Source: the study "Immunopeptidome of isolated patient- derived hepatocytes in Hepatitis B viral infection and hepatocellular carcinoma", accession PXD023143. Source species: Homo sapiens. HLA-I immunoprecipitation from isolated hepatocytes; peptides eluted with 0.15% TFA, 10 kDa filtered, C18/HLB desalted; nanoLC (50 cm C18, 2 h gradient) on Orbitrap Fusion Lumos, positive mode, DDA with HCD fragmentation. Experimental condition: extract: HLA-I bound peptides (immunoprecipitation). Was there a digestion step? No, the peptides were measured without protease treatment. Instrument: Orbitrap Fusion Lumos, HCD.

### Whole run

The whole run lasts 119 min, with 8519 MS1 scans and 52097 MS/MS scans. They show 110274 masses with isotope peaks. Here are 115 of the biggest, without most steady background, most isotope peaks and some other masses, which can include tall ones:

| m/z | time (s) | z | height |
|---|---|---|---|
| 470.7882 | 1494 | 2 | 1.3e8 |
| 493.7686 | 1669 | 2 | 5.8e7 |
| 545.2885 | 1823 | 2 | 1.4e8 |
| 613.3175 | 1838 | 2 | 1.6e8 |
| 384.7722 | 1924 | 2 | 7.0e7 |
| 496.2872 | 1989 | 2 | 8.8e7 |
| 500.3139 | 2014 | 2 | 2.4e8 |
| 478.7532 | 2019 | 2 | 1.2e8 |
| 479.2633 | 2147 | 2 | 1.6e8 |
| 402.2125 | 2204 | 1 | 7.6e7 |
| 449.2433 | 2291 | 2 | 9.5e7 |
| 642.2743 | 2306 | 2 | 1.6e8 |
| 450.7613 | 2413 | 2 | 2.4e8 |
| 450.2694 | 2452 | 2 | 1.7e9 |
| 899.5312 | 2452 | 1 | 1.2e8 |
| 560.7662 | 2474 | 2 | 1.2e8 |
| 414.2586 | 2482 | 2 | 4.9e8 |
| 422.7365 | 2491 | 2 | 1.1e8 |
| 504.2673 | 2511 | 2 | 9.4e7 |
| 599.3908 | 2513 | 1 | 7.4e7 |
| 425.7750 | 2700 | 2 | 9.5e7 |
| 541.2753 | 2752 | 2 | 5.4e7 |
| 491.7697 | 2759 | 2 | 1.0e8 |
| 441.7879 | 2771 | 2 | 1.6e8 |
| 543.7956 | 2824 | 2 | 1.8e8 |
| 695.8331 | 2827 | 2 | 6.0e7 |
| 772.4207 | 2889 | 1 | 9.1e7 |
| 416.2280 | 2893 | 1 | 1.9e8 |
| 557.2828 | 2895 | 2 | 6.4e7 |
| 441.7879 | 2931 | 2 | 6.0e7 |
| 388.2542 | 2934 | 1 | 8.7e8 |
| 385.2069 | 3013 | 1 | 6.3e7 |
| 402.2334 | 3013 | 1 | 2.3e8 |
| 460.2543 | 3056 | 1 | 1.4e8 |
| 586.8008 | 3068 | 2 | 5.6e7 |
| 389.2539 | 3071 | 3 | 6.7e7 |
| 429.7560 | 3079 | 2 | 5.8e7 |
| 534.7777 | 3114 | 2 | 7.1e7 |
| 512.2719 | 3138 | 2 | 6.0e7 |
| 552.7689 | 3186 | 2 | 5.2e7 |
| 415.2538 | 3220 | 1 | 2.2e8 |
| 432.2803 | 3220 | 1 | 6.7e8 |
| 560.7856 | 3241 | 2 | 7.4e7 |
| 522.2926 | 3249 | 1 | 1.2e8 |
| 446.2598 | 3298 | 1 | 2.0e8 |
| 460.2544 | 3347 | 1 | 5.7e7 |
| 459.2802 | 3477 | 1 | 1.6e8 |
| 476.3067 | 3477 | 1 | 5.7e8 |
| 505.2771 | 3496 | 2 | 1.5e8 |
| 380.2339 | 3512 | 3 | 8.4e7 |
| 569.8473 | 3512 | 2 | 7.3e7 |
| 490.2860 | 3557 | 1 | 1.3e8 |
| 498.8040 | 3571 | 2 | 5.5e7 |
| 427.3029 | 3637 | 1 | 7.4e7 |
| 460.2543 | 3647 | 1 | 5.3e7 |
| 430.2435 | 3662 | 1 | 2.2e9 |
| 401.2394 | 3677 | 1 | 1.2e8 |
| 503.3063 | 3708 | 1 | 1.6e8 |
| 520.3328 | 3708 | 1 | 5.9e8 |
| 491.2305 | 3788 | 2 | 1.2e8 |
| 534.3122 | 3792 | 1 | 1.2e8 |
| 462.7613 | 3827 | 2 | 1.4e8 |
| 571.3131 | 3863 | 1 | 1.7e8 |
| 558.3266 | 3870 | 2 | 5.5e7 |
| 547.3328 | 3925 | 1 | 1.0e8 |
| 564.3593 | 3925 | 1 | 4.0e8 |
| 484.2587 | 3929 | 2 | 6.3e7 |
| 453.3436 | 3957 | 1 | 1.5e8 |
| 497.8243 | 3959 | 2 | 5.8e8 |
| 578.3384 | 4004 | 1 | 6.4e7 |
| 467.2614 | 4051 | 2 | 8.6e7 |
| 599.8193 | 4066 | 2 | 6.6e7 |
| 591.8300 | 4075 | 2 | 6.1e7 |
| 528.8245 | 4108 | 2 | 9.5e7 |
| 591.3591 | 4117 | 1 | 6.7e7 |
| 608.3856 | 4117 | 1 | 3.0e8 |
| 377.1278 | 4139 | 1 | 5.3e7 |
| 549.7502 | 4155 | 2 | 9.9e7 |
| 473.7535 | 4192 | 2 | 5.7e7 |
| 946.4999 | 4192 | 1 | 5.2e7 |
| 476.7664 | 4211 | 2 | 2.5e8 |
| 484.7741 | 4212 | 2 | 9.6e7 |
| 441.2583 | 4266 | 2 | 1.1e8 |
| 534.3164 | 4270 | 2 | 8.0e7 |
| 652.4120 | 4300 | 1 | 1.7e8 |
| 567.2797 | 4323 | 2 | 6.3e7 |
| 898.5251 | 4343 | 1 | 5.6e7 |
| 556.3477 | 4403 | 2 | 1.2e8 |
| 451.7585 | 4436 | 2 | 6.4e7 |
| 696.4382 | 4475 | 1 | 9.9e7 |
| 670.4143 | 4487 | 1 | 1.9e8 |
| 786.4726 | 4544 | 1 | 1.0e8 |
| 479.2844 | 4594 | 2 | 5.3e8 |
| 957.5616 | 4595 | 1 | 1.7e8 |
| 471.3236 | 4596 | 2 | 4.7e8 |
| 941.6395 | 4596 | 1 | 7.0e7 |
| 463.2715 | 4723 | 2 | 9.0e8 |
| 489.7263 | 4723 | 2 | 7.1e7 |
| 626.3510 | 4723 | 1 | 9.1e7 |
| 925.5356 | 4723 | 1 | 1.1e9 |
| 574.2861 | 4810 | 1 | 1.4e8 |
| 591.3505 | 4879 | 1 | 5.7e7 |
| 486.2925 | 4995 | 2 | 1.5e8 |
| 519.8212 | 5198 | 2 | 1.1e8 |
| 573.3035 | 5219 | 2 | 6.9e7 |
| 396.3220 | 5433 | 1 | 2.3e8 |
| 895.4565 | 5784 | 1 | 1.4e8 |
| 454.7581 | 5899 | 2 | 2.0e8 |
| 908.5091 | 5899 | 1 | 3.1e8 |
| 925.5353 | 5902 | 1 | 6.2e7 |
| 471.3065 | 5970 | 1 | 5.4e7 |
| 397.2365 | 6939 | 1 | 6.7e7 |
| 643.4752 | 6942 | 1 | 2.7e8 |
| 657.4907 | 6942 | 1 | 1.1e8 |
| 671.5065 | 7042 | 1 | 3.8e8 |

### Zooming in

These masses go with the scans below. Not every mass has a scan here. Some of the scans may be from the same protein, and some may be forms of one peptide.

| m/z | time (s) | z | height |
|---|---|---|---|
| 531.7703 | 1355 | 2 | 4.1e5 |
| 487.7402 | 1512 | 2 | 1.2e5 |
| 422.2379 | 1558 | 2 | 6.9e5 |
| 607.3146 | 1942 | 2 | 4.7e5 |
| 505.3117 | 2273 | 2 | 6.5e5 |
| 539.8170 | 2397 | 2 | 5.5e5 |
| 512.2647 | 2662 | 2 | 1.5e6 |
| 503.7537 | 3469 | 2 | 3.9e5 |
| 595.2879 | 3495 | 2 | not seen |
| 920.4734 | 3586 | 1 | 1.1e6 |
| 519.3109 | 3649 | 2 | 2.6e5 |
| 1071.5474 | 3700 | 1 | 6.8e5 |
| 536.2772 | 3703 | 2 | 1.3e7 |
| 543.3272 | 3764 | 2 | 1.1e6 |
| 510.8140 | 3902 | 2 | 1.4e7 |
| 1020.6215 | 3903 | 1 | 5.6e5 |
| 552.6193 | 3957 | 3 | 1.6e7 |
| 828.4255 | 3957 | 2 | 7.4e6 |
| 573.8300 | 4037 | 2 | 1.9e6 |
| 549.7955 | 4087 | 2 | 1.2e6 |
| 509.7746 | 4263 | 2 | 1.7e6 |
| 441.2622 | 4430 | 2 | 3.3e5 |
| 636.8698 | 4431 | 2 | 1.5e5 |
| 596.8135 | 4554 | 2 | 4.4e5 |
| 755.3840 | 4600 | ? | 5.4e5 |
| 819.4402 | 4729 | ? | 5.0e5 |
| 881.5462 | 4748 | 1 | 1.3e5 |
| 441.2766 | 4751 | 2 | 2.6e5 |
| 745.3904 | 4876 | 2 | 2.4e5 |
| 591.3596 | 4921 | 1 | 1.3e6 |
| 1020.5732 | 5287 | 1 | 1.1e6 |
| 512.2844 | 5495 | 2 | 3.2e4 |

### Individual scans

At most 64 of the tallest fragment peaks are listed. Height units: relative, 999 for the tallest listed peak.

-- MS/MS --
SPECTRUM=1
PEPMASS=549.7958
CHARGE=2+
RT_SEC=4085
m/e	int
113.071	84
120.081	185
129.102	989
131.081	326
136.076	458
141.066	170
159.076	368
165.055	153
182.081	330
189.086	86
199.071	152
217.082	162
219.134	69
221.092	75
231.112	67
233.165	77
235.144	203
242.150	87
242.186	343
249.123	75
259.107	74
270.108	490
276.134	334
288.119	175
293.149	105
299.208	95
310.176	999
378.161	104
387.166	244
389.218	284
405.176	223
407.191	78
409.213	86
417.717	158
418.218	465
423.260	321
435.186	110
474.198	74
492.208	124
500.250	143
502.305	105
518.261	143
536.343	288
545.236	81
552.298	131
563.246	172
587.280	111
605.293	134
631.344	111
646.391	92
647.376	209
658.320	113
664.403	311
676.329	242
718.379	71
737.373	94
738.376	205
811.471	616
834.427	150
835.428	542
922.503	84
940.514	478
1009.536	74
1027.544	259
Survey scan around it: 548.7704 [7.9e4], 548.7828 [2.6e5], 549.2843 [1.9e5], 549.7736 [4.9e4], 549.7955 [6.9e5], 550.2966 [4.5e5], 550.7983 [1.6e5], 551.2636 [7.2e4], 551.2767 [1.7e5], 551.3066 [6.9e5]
Matches:
1. ASEFQILKY (almost certain)
Source protein: Melanoma inhibitory activity protein 2 (MIA2, Q96PC5)
Annotated peaks: imm. F = 120.081, a2 = 131.081, imm. Y = 136.076, b2-H2O = 141.066, b2 = 159.076, y1 = 182.081, internal SE-CO = 189.086, internal SE-H2O = 199.071, internal SE = 217.082, internal QI = 242.150, internal LK = 242.186, b3-H2O = 270.108, internal FQ = 276.134, b3 = 288.119, y2-NH3 = 293.149, y2 = 310.176, internal EFQ-H2O = 387.166, internal FQI = 389.218, internal EFQ = 405.176, a4 = 407.191, y3 = 423.260, b4 = 435.186, internal SEFQ = 492.208, internal FQIL = 502.305, internal EFQI = 518.261, y4 = 536.343, b5-H2O = 545.236, b5 = 563.246, y5-NH3 = 647.376, b6-H2O = 658.320, y5 = 664.403, b6 = 676.329, y6 = 811.471, y7-H2O = 922.503, y7 = 940.514, y8-H2O = 1009.536, y8 = 1027.544

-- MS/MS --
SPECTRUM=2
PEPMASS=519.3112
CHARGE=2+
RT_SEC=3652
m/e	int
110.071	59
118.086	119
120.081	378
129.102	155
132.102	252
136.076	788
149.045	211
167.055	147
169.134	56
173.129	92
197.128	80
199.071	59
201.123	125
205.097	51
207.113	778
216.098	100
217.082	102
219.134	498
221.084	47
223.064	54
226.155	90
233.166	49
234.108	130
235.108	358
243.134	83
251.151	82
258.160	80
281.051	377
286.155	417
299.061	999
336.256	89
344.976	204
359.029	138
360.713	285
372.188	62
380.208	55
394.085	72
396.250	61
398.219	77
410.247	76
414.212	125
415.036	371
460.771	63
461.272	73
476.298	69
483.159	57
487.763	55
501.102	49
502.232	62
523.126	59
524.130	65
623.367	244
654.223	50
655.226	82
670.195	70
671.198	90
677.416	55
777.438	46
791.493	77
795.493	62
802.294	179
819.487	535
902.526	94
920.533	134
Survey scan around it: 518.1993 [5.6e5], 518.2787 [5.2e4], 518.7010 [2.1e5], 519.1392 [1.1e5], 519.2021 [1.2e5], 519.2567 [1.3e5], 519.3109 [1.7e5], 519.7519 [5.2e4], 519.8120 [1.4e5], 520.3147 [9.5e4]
Matches:
1. KPHLFPVTV (almost certain)
Source protein: Choline/ethanolamine transporter FLVCR2 (FLVCR2, Q9UPI3)
Annotated peaks: imm. H = 110.071, y1 = 118.086, imm. F = 120.081, y2-H2O = 201.123, y2 = 219.134, b2 = 226.155, b6 2+ = 360.713, internal HLF = 398.219, b7 2+ = 410.247, b8 2+ = 460.771, b8 2+ 13C = 461.272, b4 = 476.298, b5 = 623.367, a7 = 791.493, b7 = 819.487, b8-H2O = 902.526, b8 = 920.533

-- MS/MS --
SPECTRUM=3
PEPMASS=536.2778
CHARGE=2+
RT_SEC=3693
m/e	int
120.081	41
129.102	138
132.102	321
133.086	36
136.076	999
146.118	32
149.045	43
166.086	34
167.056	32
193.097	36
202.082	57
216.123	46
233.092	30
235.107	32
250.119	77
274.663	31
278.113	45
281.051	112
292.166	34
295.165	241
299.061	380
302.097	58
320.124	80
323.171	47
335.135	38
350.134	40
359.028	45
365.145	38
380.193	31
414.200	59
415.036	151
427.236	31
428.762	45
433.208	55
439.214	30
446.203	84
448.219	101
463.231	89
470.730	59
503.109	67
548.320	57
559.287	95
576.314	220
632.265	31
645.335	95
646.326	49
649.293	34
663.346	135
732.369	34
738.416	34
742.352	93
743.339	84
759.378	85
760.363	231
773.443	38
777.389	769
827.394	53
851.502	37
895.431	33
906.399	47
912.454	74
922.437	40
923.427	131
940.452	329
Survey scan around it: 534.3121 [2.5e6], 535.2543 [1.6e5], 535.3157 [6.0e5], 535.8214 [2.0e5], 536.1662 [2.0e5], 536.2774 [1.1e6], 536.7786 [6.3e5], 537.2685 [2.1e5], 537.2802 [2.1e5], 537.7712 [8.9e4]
Matches:
1. KYGNLSNYL (almost certain)
Source protein: Vascular endothelial growth factor receptor 1 (FLT1, P17948)
Annotated peaks: y1 = 132.102, imm. Y = 136.076, internal SN = 202.082, internal NY-CO = 250.119, internal NY = 278.113, b2 = 292.166, y2 = 295.165, b6-H2O 2+ = 323.171, internal YGN = 335.135, internal SNY = 365.145, b7-H2O 2+ = 380.193, b4-NH3 = 446.203, internal YGNL = 448.219, b4 = 463.231, b8 2+ = 470.730, a5 = 548.320, b5-NH3 = 559.287, b5 = 576.314, b6-H2O = 645.335, b6-NH3 = 646.326, b6 = 663.346, b7-H2O = 759.378, b7-NH3 = 760.363, b7 = 777.389, a8 = 912.454, b8-H2O = 922.437, b8-NH3 = 923.427, b8 = 940.452

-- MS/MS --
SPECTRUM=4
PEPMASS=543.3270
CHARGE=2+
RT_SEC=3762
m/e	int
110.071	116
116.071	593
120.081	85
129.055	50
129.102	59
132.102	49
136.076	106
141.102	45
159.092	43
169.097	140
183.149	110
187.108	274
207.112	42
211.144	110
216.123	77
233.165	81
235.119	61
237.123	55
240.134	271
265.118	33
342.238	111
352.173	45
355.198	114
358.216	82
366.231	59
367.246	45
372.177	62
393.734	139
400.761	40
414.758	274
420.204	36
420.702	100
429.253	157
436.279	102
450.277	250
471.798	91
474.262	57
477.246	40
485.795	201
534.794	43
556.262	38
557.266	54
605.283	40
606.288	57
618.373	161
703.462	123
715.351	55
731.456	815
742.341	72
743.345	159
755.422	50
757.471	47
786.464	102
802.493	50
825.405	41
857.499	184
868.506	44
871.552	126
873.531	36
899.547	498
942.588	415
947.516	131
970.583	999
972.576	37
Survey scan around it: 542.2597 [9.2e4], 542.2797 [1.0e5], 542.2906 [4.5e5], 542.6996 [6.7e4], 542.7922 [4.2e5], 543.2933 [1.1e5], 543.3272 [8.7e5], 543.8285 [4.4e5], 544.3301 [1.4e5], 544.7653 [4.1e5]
Matches:
1. LPRPPGLPAAP (almost certain)
Source protein: NFAT activation molecule 1 (NFAM1, Q8NET5)
Annotated peaks: y1 = 116.071, y2-H2O = 169.097, a2 = 183.149, y2 = 187.108, b2 = 211.144, y3-H2O = 240.134, y4 = 355.198, b7 2+ = 366.231, b3 = 367.246, b8 2+ = 414.758, b9 2+ = 450.277, b10 2+ = 485.795, b6 = 618.373, a7 = 703.462, b7 = 731.456, a9 = 871.552, b9 = 899.547, a10 = 942.588, b10 = 970.583

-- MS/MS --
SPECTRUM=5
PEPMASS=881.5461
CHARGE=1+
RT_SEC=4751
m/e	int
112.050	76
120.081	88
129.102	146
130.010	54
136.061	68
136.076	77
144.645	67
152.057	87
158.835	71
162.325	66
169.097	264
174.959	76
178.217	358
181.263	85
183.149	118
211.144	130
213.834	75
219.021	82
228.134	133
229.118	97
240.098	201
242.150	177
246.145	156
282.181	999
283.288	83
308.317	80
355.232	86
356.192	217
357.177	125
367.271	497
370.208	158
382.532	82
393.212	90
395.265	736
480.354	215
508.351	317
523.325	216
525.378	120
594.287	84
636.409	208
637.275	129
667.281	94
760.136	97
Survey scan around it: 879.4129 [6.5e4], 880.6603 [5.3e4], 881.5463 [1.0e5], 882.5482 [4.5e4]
Matches:
1. LPAILQQV (highly likely)
Source protein: Membralin (TMEM259, Q4ZIN3)
Annotated peaks: a2 = 183.149, b2 = 211.144, y2-H2O = 228.134, y2 = 246.145, b3 = 282.181, internal ILQ = 355.232, y3-H2O = 356.192, a4 = 367.271, internal LQQ = 370.208, b4 = 395.265, a5 = 480.354, b5 = 508.351, internal PAILQ = 523.325, b6 = 636.409

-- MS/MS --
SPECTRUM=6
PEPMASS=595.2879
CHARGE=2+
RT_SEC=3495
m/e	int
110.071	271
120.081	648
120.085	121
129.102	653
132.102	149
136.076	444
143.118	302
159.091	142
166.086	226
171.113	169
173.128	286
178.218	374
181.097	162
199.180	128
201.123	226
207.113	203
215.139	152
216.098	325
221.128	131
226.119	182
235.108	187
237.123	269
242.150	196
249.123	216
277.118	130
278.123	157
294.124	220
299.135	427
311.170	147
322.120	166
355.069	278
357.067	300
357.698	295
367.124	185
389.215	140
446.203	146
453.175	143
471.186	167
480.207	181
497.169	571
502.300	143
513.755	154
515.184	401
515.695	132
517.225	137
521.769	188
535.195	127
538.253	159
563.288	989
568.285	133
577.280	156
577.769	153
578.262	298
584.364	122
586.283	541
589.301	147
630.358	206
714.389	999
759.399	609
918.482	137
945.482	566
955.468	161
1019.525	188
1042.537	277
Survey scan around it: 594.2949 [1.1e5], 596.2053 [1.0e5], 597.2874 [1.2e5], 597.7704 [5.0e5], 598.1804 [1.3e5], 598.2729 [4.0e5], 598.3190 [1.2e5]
Matches:
1. M[+15.9949]PWEQIRDV (almost certain)
Source protein: Pre-mRNA-processing-splicing factor 8 (PRPF8, Q6P2Q9)
Annotated peaks: imm. W = 159.091, b2-CH4SO = 181.097, y3 = 389.215, y4 = 502.300, y8 2+ = 521.769, prec-CH4SO 2+ = 563.288, prec-H2O 2+ = 586.283, y5 = 630.358, y6 = 759.399, y7 = 945.482, y8 = 1042.537

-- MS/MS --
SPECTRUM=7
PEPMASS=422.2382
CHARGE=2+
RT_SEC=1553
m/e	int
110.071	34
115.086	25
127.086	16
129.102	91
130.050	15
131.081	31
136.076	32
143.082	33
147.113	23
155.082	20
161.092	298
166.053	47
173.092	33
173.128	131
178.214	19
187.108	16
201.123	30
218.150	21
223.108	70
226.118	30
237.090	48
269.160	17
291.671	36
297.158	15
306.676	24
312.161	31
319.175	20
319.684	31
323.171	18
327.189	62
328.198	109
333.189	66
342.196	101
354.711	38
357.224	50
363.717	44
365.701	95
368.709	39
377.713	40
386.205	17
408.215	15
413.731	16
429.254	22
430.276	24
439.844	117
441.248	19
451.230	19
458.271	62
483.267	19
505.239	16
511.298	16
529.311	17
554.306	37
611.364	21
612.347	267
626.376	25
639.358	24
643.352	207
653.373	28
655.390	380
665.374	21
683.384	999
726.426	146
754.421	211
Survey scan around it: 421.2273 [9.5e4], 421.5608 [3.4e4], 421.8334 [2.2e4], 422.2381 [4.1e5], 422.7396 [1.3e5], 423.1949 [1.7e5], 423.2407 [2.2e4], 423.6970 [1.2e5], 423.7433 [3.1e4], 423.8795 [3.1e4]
Matches:
1. TVRTPGAAA (almost certain)
Source protein: Alpha-1B-glycoprotein (A1BG, P04217)
Annotated peaks: internal PG-CO = 127.086, y2-H2O = 143.082, internal PG = 155.082, y2 = 161.092, a2 = 173.128, b2 = 201.123, internal PGA = 226.118, b5-H2O 2+ = 269.160, internal PGAA = 297.158, b6 2+ = 306.676, b7-H2O 2+ = 333.189, b7 2+ = 342.196, b3 = 357.224, b8-H2O 2+ = 368.709, b8 2+ = 377.713, y5 = 386.205, a4 = 430.276, b4-NH3 = 441.248, b4 = 458.271, b6 = 612.347, y7 = 643.352, a7 = 655.390, b7-H2O = 665.374, b7 = 683.384, a8 = 726.426, b8 = 754.421

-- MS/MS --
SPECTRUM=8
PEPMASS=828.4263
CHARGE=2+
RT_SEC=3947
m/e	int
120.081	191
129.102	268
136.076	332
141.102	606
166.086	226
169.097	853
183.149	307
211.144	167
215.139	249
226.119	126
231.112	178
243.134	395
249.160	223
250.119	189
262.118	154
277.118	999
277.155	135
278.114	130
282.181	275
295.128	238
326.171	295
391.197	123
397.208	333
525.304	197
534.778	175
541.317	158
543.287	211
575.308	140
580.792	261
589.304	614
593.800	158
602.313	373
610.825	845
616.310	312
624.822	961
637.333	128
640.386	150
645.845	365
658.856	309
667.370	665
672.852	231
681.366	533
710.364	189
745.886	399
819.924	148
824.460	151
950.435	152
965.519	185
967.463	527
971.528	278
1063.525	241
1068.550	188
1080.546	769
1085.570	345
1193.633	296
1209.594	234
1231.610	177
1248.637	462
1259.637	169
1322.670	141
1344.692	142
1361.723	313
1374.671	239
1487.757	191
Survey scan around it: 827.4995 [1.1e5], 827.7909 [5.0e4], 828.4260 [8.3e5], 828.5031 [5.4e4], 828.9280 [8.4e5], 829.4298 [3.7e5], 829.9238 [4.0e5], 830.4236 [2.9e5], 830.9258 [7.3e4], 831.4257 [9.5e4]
Matches:
1. APIDKKGNFNYIEF (almost certain)
Source protein: Myosin regulatory light chain 12A (MYL12A, P19105) (or a close relative)
Annotated peaks: imm. F = 120.081, imm. Y = 136.076, a2 = 141.102, y1 = 166.086, b2 = 169.097, internal PI-CO = 183.149, internal PI = 211.144, internal IE-CO = 215.139, internal IE = 243.134, internal YI-CO = 249.160, internal NY-CO = 250.119, internal NF = 262.118, y2-H2O = 277.118, internal YI = 277.155, internal NY = 278.114, b3 = 282.181, y2 = 295.128, internal PID = 326.171, internal NYI = 391.197, b4 = 397.208, b5 = 525.304, b10-NH3 2+ = 534.778, b10 2+ = 543.287, b11-NH3 2+ = 616.310, b11 2+ = 624.822, b12-NH3 2+ = 672.852, b12 2+ = 681.366, b13 2+ = 745.886, b8 = 824.460, b9 = 971.528, b10-NH3 = 1068.550, b10 = 1085.570, b11-NH3 = 1231.610, b11 = 1248.637, y10 = 1259.637, b12-NH3 = 1344.692, b12 = 1361.723, y11 = 1374.671, y12 = 1487.757

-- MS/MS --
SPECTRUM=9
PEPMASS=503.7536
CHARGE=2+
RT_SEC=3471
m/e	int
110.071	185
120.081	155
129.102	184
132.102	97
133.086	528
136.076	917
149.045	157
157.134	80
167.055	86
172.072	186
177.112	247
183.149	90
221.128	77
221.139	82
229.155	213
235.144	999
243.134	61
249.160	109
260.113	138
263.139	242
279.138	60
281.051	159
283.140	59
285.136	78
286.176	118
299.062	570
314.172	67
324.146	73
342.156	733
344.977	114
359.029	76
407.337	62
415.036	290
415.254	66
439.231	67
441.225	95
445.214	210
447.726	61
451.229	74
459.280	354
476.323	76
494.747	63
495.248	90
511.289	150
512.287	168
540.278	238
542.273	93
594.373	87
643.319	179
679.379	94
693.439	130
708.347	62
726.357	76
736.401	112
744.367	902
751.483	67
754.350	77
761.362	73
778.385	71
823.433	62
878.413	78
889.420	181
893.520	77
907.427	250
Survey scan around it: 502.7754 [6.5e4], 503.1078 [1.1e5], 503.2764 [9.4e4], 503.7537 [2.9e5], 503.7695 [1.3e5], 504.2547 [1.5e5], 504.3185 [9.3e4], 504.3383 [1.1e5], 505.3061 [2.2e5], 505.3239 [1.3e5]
Matches:
1. VYTTTVHW (almost certain)
Source protein: Pre-mRNA-processing-splicing factor 8 (PRPF8, Q6P2Q9)
Annotated peaks: imm. H = 110.071, imm. Y = 136.076, a2 = 235.144, b2 = 263.139, y2-H2O = 324.146, y2 = 342.156, internal TTVH = 439.231, y3 = 441.225, y7-H2O 2+ = 445.214, prec-H2O 2+ = 494.747, y4 = 542.273, y5 = 643.319, y6-H2O = 726.357, y6 = 744.367, y7-H2O = 889.420, y7 = 907.427

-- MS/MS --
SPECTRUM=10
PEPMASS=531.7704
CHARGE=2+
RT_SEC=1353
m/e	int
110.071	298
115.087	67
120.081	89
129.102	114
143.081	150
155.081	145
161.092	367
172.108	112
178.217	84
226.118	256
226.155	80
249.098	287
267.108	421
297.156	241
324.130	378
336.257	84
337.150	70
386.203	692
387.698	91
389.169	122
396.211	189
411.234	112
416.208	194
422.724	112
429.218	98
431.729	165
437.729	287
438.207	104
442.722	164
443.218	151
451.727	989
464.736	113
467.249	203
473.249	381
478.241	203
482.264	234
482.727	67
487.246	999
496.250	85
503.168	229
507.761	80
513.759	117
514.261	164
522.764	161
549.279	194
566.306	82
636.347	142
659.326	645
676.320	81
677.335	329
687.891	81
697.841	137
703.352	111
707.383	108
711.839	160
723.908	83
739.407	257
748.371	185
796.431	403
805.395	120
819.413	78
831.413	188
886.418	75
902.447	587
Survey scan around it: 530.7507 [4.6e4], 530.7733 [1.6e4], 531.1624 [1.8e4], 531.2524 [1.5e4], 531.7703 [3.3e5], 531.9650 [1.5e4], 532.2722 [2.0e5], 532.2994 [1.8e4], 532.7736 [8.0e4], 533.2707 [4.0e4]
Matches:
1. [+42.0106]-SHGPKQPGAAA (almost certain)
Source protein: SWI/SNF-related matrix-associated actin-dependent regulator of chromatin subfamily E member 1-related (HMG20B, Q9P0W2)
Annotated peaks: imm. H = 110.071, y2-H2O = 143.081, internal GP = 155.081, y2 = 161.092, internal QP = 226.118, internal PK = 226.155, b2-H2O = 249.098, b2 = 267.108, internal PGAA = 297.156, b3 = 324.130, y5 = 386.203, b7 2+ = 387.698, internal GPKQ = 411.234, b8 2+ = 416.208, b9-H2O 2+ = 442.722, b9-NH3 2+ = 443.218, b9 2+ = 451.727, y10 2+ = 467.249, b10-H2O 2+ = 478.241, b10 2+ = 487.246, y6 = 514.261, prec-H2O 2+ = 522.764, b5 = 549.279, b6-H2O = 659.326, b6 = 677.335, y8 = 739.407, y9 = 796.431, b8 = 831.413, b9 = 902.447

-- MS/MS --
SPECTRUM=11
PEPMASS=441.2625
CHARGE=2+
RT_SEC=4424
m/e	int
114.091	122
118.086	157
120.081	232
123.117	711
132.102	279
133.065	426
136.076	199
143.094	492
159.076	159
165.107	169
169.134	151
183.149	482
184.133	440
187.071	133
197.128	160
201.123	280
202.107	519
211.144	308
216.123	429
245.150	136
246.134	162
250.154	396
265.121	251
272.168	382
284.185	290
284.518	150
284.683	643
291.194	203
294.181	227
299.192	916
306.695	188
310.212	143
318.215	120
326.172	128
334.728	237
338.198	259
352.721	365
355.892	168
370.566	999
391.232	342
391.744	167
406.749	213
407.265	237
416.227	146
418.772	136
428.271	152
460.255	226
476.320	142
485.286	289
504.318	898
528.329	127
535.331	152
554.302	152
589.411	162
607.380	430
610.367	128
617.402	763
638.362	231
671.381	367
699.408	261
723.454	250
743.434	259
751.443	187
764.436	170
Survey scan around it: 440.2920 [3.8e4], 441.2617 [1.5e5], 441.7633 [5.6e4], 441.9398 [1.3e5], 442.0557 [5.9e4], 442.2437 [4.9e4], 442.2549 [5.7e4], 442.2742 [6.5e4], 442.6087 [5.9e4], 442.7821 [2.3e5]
Matches:
1. IPPPVIM[+15.9949]V (highly likely)
Source protein: ATP-binding cassette sub-family F member 2 (ABCF2, Q9UG63)
Annotated peaks: y1 = 118.086, a2 = 183.149, y2-CH4SO = 201.123, b2 = 211.144, y2 = 265.121, a5 = 476.320, b5 = 504.318, a6 = 589.411, y6-CH4SO = 607.380, b6 = 617.402, y6 = 671.381, b7 = 764.436

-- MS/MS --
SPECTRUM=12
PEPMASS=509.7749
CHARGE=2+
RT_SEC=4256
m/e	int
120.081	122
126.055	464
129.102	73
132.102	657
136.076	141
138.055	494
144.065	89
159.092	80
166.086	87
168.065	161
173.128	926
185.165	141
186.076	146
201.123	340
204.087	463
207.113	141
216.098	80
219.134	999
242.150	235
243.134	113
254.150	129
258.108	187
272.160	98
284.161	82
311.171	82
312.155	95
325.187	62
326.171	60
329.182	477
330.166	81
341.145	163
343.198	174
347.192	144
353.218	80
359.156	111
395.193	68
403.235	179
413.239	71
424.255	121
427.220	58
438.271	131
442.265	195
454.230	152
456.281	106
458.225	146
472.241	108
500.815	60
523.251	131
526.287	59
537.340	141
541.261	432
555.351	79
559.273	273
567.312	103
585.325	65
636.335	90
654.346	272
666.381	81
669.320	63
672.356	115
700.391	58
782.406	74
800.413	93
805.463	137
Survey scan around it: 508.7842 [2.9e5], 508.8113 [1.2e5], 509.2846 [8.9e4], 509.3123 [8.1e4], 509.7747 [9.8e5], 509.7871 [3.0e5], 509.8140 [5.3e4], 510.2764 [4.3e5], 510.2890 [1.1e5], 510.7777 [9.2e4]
Matches: no confident match

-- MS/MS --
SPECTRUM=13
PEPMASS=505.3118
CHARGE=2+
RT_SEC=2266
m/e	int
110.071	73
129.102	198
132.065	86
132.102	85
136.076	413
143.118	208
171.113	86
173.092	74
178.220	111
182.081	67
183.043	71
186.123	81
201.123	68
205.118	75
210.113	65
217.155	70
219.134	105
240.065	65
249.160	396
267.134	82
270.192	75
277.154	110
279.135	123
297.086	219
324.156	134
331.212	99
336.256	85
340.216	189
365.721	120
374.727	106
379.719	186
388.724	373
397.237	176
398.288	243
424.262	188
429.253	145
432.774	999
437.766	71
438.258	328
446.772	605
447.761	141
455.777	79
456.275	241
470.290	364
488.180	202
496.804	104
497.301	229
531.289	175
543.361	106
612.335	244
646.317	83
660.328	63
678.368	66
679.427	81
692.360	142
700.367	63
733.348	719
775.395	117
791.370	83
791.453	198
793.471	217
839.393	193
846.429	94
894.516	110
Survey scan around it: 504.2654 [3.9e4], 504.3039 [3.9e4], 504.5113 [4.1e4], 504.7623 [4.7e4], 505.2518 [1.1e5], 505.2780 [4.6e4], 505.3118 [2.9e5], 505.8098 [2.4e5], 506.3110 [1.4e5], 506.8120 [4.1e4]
Matches:
1. RLKPPSNVV (almost certain)
Source protein: Nucleoporin NUP188 (NUP188, Q5SRE5)
Annotated peaks: y2 = 217.155, b2 = 270.192, b6-H2O 2+ = 331.212, b6 2+ = 340.216, b7-NH3 2+ = 388.724, b7 2+ = 397.237, b3 = 398.288, b8-H2O 2+ = 437.766, b8-NH3 2+ = 438.258, b8 2+ = 446.772, y6 = 612.335, b6 = 679.427, b7 = 793.471

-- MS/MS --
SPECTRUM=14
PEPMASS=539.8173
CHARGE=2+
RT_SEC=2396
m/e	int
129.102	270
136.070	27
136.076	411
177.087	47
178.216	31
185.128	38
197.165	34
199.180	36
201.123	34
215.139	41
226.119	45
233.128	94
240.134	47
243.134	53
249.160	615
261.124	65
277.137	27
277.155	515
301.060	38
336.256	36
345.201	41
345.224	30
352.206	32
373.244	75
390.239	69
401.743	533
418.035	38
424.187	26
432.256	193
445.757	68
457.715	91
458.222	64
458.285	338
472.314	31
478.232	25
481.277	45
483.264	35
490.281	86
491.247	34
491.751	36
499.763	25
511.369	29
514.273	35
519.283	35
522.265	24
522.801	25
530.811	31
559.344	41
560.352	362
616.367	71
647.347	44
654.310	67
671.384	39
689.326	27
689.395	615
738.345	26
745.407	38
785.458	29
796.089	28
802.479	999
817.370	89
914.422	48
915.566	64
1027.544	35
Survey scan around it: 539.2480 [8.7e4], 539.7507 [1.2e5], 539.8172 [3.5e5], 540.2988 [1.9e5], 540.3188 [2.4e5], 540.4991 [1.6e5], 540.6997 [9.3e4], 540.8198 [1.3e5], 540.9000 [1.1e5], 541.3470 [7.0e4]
Matches:
1. YLLEKSRAV (almost certain)
Source protein: Myosin-10 (MYH10, P35580)
Annotated peaks: imm. Y = 136.076, internal LE-CO = 215.139, internal LE = 243.134, a2 = 249.160, b2 = 277.155, y6 2+ = 345.201, y3 = 345.224, b3 = 390.239, y7 2+ = 401.743, y4 = 432.256, b7 2+ = 445.757, y8 2+ = 458.285, b8 2+ = 481.277, b4 = 519.283, prec-H2O 2+ = 530.811, y5 = 560.352, y6-H2O = 671.384, y6 = 689.395, y7-NH3 = 785.458, y7 = 802.479, y8 = 915.566

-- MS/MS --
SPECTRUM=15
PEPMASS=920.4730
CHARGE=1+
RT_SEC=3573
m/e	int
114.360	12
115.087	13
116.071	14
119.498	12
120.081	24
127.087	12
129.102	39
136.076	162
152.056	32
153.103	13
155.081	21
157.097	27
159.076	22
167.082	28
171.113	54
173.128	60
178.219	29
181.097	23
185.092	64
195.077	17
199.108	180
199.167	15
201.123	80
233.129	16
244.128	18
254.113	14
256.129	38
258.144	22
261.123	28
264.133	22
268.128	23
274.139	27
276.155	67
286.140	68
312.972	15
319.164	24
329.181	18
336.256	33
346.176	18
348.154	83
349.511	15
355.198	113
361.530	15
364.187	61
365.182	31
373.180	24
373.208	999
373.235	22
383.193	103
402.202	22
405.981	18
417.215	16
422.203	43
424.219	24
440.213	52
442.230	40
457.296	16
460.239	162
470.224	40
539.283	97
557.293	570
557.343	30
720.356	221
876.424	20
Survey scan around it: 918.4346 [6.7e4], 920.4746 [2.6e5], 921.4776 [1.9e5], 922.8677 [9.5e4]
Matches:
1. SIYPSPTGV (almost certain)
Source protein: Pre-mRNA-processing-splicing factor 8 (PRPF8, Q6P2Q9)
Annotated peaks: imm. Y = 136.076, y2-H2O = 157.097, internal TG = 159.076, internal PS-H2O = 167.082, internal PT-CO = 171.113, a2 = 173.128, internal PT-H2O = 181.097, internal PS = 185.092, internal PT = 199.108, b2 = 201.123, internal YP-CO = 233.129, internal PTG = 256.129, y3-H2O = 258.144, internal YP = 261.123, internal SPT-H2O = 268.128, y3 = 276.155, internal SPT = 286.140, internal YPS = 348.154, y4-H2O = 355.198, b3 = 364.187, y4 = 373.208, internal PSPT = 383.193, internal PSPTG = 440.213, y5-H2O = 442.230, y5 = 460.239, y6-H2O = 539.283, y6 = 557.293, y7 = 720.356

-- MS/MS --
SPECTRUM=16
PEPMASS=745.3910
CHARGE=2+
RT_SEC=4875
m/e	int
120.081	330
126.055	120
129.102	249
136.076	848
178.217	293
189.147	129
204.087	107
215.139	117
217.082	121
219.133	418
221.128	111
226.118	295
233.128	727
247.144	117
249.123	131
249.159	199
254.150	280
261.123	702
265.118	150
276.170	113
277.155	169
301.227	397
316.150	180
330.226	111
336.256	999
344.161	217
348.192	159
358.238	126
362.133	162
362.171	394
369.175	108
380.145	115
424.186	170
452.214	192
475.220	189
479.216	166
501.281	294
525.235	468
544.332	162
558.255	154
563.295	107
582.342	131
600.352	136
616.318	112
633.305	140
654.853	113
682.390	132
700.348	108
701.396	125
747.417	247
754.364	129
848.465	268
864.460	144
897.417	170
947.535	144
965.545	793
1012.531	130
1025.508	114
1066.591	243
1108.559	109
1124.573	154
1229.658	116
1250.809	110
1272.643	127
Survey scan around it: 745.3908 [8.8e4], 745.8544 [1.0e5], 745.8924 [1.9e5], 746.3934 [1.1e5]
Matches:
1. YPYTPQFKVFTV (almost certain)
Source protein: NFAT activation molecule 1 (NFAM1, Q8NET5)
Annotated peaks: imm. F = 120.081, imm. Y = 136.076, y2 = 219.133, a2 = 233.128, b2 = 261.123, internal PYT-H2O = 344.161, y3-H2O = 348.192, internal PYT = 362.171, b3 = 424.186, internal PQFK = 501.281, b4 = 525.235, internal PQFKV = 600.352, y11-H2O 2+ = 654.853, internal PQFKVF = 747.417, b7 = 897.417, y8-H2O = 947.535, y8 = 965.545, b8 = 1025.508, y9 = 1066.591, b9 = 1124.573, y10 = 1229.658

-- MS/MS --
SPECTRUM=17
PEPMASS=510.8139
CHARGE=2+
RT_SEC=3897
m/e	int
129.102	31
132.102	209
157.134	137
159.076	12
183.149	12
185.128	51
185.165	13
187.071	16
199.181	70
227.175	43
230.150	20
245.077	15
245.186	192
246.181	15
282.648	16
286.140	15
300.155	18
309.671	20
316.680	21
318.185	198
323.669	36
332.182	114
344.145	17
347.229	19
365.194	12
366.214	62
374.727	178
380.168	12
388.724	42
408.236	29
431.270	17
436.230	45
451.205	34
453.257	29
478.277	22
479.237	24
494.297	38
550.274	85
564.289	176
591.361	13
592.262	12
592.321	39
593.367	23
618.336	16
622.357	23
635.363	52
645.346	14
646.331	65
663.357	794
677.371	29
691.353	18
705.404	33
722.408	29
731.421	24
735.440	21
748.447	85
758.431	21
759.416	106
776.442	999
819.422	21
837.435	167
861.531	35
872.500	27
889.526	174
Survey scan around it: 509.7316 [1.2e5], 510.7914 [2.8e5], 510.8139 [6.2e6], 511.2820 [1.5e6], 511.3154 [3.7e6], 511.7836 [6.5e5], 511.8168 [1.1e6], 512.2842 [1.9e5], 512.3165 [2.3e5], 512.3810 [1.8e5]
Matches:
1. IANHQVLII (highly likely)
Source protein: Pre-mRNA-splicing factor ATP-dependent RNA helicase DHX16 (DHX16, O60231)
Annotated peaks: y1 = 132.102, a2 = 157.134, b2 = 185.128, y2-H2O = 227.175, y2 = 245.186, b5 2+ = 282.648, b6-NH3 2+ = 323.669, b6 2+ = 332.182, internal HQV = 365.194, internal NHQ = 380.168, b7 2+ = 388.724, a4 = 408.236, b4 = 436.230, internal ANHQ = 451.205, internal HQVL = 478.277, internal NHQV = 479.237, b5 = 564.289, a6 = 635.363, b6-H2O = 645.346, b6-NH3 = 646.331, b6 = 663.357, a7 = 748.447, b7-H2O = 758.431, b7-NH3 = 759.416, b7 = 776.442, a8 = 861.531, b8-NH3 = 872.500, b8 = 889.526

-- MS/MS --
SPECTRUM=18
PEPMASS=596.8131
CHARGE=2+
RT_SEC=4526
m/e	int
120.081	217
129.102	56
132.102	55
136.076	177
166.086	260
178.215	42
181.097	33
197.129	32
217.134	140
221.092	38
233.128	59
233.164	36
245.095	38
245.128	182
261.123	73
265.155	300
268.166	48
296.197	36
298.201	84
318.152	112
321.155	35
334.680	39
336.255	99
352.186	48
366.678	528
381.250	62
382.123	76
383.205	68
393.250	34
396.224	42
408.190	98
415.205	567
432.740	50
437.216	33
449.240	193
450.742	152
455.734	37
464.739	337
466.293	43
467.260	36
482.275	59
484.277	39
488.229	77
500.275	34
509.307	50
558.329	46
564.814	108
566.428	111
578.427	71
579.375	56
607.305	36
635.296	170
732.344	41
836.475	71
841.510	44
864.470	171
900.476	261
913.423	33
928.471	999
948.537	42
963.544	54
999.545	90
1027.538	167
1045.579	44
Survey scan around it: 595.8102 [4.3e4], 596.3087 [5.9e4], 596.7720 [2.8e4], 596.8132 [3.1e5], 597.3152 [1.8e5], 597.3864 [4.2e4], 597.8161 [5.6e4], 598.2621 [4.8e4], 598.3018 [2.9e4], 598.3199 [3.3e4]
Matches:
1. M[+15.9949]PSRFPPVVF (almost certain)
Source protein: Pre-mRNA-processing-splicing factor 8 (PRPF8, Q6P2Q9)
Annotated peaks: imm. F = 120.081, y1 = 166.086, b2-CH4SO = 181.097, internal PV = 197.129, internal FP-CO = 217.134, b2 = 245.095, internal FP = 245.128, y2 = 265.155, internal PVV = 296.197, b5 2+ = 318.152, b6 2+ = 366.678, internal PPVV = 393.250, b7 2+ = 415.205, b8-H2O 2+ = 455.734, b8 2+ = 464.739, b4 = 488.229, y5 = 558.329, prec-CH4SO 2+ = 564.814, a5 = 607.305, b5 = 635.296, b6 = 732.344, b8-CH4SO = 864.470, a8 = 900.476, b8 = 928.471, y8 = 948.537, b9-CH4SO = 963.544, a9 = 999.545, b9 = 1027.538, y9 = 1045.579

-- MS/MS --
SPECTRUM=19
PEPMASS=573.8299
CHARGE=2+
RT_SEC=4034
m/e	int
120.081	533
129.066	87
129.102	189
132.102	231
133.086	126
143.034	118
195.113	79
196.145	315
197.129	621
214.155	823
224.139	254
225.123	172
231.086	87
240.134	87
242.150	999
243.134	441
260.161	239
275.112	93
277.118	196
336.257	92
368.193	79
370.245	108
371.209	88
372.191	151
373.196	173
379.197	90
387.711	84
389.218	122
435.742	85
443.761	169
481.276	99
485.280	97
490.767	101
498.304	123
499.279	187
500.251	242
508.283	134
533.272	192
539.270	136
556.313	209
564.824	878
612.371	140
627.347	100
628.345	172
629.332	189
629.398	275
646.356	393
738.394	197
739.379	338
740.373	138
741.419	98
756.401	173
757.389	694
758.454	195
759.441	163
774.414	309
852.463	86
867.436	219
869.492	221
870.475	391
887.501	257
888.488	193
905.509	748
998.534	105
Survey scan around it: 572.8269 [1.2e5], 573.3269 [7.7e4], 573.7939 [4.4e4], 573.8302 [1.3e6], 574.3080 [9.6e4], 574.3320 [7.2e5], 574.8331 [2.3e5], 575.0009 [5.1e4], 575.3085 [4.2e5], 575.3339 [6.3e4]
Matches:
1. QLFEKQLQL (almost certain)
Source protein: Tyrosine-protein phosphatase non-receptor type 12 (PTPN12, Q05209)
Annotated peaks: imm. F = 120.081, y1 = 132.102, a2 = 214.155, b2-H2O = 224.139, b2-NH3 = 225.123, b2 = 242.150, y2-NH3 = 243.134, y2 = 260.161, internal FE = 277.118, internal KQL = 370.245, b3-H2O = 371.209, b3-NH3 = 372.191, b6-NH3 2+ = 379.197, b6 2+ = 387.711, b3 = 389.218, b7-NH3 2+ = 435.742, internal KQLQ = 498.304, b8-H2O 2+ = 499.279, b4-H2O = 500.251, b8 2+ = 508.283, internal FEKQ = 533.272, prec-H2O 2+ = 564.824, y5-NH3 = 612.371, b5-H2O = 628.345, b5-NH3 = 629.332, y5 = 629.398, b5 = 646.356, y6-NH3 = 741.419, b6-H2O = 756.401, b6-NH3 = 757.389, b6 = 774.414, b7-H2O = 869.492, b7-NH3 = 870.475, b7 = 887.501, y7-NH3 = 888.488, y7 = 905.509, b8-NH3 = 998.534

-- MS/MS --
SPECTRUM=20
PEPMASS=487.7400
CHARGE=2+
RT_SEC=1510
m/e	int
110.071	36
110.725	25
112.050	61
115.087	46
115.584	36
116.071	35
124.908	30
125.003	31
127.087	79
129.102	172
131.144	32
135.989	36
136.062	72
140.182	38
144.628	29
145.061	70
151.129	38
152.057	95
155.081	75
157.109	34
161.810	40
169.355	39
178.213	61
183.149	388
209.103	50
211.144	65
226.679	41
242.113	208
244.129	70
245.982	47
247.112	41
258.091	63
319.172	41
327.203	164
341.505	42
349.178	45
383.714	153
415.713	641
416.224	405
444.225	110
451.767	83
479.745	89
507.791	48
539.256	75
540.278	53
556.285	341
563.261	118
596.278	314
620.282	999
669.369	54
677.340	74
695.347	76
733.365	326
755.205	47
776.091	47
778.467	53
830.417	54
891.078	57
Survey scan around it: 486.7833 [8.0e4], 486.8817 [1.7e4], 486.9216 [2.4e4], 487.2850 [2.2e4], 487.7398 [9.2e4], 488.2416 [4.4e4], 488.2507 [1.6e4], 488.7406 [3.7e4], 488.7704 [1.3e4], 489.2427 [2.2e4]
Matches: no confident match

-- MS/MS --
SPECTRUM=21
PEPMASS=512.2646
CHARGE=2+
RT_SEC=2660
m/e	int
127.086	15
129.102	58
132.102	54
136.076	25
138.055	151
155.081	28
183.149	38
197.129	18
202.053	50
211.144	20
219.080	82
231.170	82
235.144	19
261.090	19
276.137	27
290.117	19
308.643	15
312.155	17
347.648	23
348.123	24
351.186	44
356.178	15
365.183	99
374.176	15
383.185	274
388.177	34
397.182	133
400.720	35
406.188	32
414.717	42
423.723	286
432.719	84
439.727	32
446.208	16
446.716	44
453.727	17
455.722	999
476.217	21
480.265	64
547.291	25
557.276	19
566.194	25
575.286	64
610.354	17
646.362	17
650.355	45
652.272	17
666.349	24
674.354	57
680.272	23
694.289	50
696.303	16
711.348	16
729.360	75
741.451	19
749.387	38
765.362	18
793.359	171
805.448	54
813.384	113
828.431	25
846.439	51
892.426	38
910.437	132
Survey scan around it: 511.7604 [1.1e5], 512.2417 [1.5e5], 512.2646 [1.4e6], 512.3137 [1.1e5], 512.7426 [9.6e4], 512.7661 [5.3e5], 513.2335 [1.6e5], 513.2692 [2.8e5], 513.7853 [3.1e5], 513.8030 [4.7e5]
Matches:
1. M[+15.9949]AAVSMSVVL (more likely than not)
2. DTMKM[+15.9949]AVVL (less likely)
Different peptides fit this precursor.
Source protein: NADH dehydrogenase [ubiquinone] iron-sulfur protein 4, mitochondrial (NDUFS4, O43181), if the peptide is right
Annotated peaks under the best match: y1 = 132.102, b2-CH4SO = 155.081, b2 = 219.080, y2 = 231.170, b3 = 290.117, b5 = 476.217, prec-CH4SO 2+ = 480.265, b7 = 694.289, b8-CH4SO = 729.360, a8 = 765.362, b8 = 793.359, y8 = 805.448, b9-CH4SO = 828.431, b9 = 892.426

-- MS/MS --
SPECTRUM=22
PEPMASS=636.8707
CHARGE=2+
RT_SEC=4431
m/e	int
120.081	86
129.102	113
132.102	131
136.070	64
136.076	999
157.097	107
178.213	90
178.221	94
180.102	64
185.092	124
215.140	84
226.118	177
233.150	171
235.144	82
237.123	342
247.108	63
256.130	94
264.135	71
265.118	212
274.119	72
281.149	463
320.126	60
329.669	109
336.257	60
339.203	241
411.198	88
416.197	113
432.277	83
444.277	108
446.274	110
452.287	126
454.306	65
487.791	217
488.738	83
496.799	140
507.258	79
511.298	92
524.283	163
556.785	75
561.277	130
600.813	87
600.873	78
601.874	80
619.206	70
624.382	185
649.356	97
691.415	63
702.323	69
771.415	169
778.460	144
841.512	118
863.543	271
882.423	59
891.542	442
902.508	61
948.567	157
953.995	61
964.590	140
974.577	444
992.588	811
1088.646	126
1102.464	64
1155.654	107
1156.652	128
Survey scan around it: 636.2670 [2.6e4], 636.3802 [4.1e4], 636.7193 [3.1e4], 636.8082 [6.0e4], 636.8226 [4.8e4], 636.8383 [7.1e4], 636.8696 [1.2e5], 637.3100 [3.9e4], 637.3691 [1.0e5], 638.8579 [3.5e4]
Matches:
1. SPAVRLPGITYV (almost certain)
Source protein: Protein DOP1A (DOP1A, Q5JWR5)
Annotated peaks: imm. Y = 136.076, a2 = 157.097, b2 = 185.092, internal IT = 215.140, internal TY-CO = 237.123, internal TY-H2O = 247.108, b3 = 256.130, internal TY = 265.118, y2 = 281.149, b9 2+ = 446.274, b10-H2O 2+ = 487.791, b10 2+ = 496.799, b5 = 511.298, b6 = 624.382, y6 = 649.356, b8 = 778.460, a9 = 863.543, b9 = 891.542, a10 = 964.590, b10-H2O = 974.577, b10 = 992.588, y10 = 1088.646, b11 = 1155.654, b11 13C = 1156.652

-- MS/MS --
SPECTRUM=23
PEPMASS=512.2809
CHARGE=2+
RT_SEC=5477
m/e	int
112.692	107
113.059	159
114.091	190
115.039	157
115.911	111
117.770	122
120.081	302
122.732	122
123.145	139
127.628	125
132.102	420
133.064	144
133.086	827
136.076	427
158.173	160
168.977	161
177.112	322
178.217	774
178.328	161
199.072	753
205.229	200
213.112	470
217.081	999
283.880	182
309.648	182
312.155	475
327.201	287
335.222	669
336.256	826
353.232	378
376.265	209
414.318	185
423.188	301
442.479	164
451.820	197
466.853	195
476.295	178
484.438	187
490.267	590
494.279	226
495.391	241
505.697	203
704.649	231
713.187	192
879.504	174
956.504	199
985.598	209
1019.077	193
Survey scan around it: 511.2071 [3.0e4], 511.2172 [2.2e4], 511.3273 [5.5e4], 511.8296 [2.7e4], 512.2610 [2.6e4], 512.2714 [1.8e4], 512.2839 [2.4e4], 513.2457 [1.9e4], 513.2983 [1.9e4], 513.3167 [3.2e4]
Matches: unidentified

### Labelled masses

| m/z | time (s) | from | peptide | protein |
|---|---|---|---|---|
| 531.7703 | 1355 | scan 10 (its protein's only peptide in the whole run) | [+42.0106]-SHGPKQPGAAA | HMG20B (rests on one peptide) |
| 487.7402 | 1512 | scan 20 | unlabelled | - |
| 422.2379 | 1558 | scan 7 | TVRTPGAAA | A1BG |
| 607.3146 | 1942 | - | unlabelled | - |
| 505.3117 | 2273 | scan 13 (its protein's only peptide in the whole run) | RLKPPSNVV | NUP188 (rests on one peptide) |
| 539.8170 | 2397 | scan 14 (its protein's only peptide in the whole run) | YLLEKSRAV | MYH10 (rests on one peptide) |
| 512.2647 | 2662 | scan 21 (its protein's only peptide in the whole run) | M[+15.9949]AAVSMSVVL (uncertain) | NDUFS4, if the peptide is right (rests on one peptide) |
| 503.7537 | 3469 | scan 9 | VYTTTVHW | PRPF8 |
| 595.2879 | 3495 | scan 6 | M[+15.9949]PWEQIRDV | PRPF8 |
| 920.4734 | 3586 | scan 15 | SIYPSPTGV | PRPF8 |
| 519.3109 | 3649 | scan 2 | KPHLFPVTV | FLVCR2 |
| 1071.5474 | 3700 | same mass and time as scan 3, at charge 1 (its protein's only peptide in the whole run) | KYGNLSNYL | FLT1 (rests on one peptide) |
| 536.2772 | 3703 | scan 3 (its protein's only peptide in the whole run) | KYGNLSNYL | FLT1 (rests on one peptide) |
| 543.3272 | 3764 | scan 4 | LPRPPGLPAAP | NFAM1 |
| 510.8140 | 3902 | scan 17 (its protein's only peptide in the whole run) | IANHQVLII | DHX16 (rests on one peptide) |
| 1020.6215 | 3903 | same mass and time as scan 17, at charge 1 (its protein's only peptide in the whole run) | IANHQVLII | DHX16 (rests on one peptide) |
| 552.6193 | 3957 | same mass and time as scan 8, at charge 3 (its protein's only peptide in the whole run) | APIDKKGNFNYIEF | MYL12A (or a close relative) (rests on one peptide) |
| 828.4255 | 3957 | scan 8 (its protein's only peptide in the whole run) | APIDKKGNFNYIEF | MYL12A (or a close relative) (rests on one peptide) |
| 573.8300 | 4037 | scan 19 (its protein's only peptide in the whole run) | QLFEKQLQL | PTPN12 (rests on one peptide) |
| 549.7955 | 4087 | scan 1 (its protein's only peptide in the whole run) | ASEFQILKY | MIA2 (rests on one peptide) |
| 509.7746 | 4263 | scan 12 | unlabelled | - |
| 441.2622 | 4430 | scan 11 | IPPPVIM[+15.9949]V | ABCF2 |
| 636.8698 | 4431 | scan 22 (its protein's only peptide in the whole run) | SPAVRLPGITYV | DOP1A (rests on one peptide) |
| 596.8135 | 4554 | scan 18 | M[+15.9949]PSRFPPVVF | PRPF8 |
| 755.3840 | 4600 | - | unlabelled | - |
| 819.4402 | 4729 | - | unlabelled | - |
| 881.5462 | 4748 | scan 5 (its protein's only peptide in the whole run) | LPAILQQV | TMEM259 (rests on one peptide) |
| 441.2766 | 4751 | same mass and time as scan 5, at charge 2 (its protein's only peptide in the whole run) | LPAILQQV | TMEM259 (rests on one peptide) |
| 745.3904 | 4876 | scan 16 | YPYTPQFKVFTV | NFAM1 |
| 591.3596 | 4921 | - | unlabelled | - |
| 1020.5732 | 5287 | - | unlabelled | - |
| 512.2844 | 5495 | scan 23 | unlabelled | - |

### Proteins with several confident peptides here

- Scans 4 and 16: 2 peptides of NFAT activation molecule 1 (NFAM1, Q8NET5). These scans cover residues 14-24 and 69-80 of its 270 residues.
- Scans 6, 9, 15 and 18: 4 peptides of Pre-mRNA-processing-splicing factor 8 (PRPF8, Q6P2Q9). These scans cover residues 108-116, 809-816, 1307-1316 and 1693-1701 of its 2335 residues.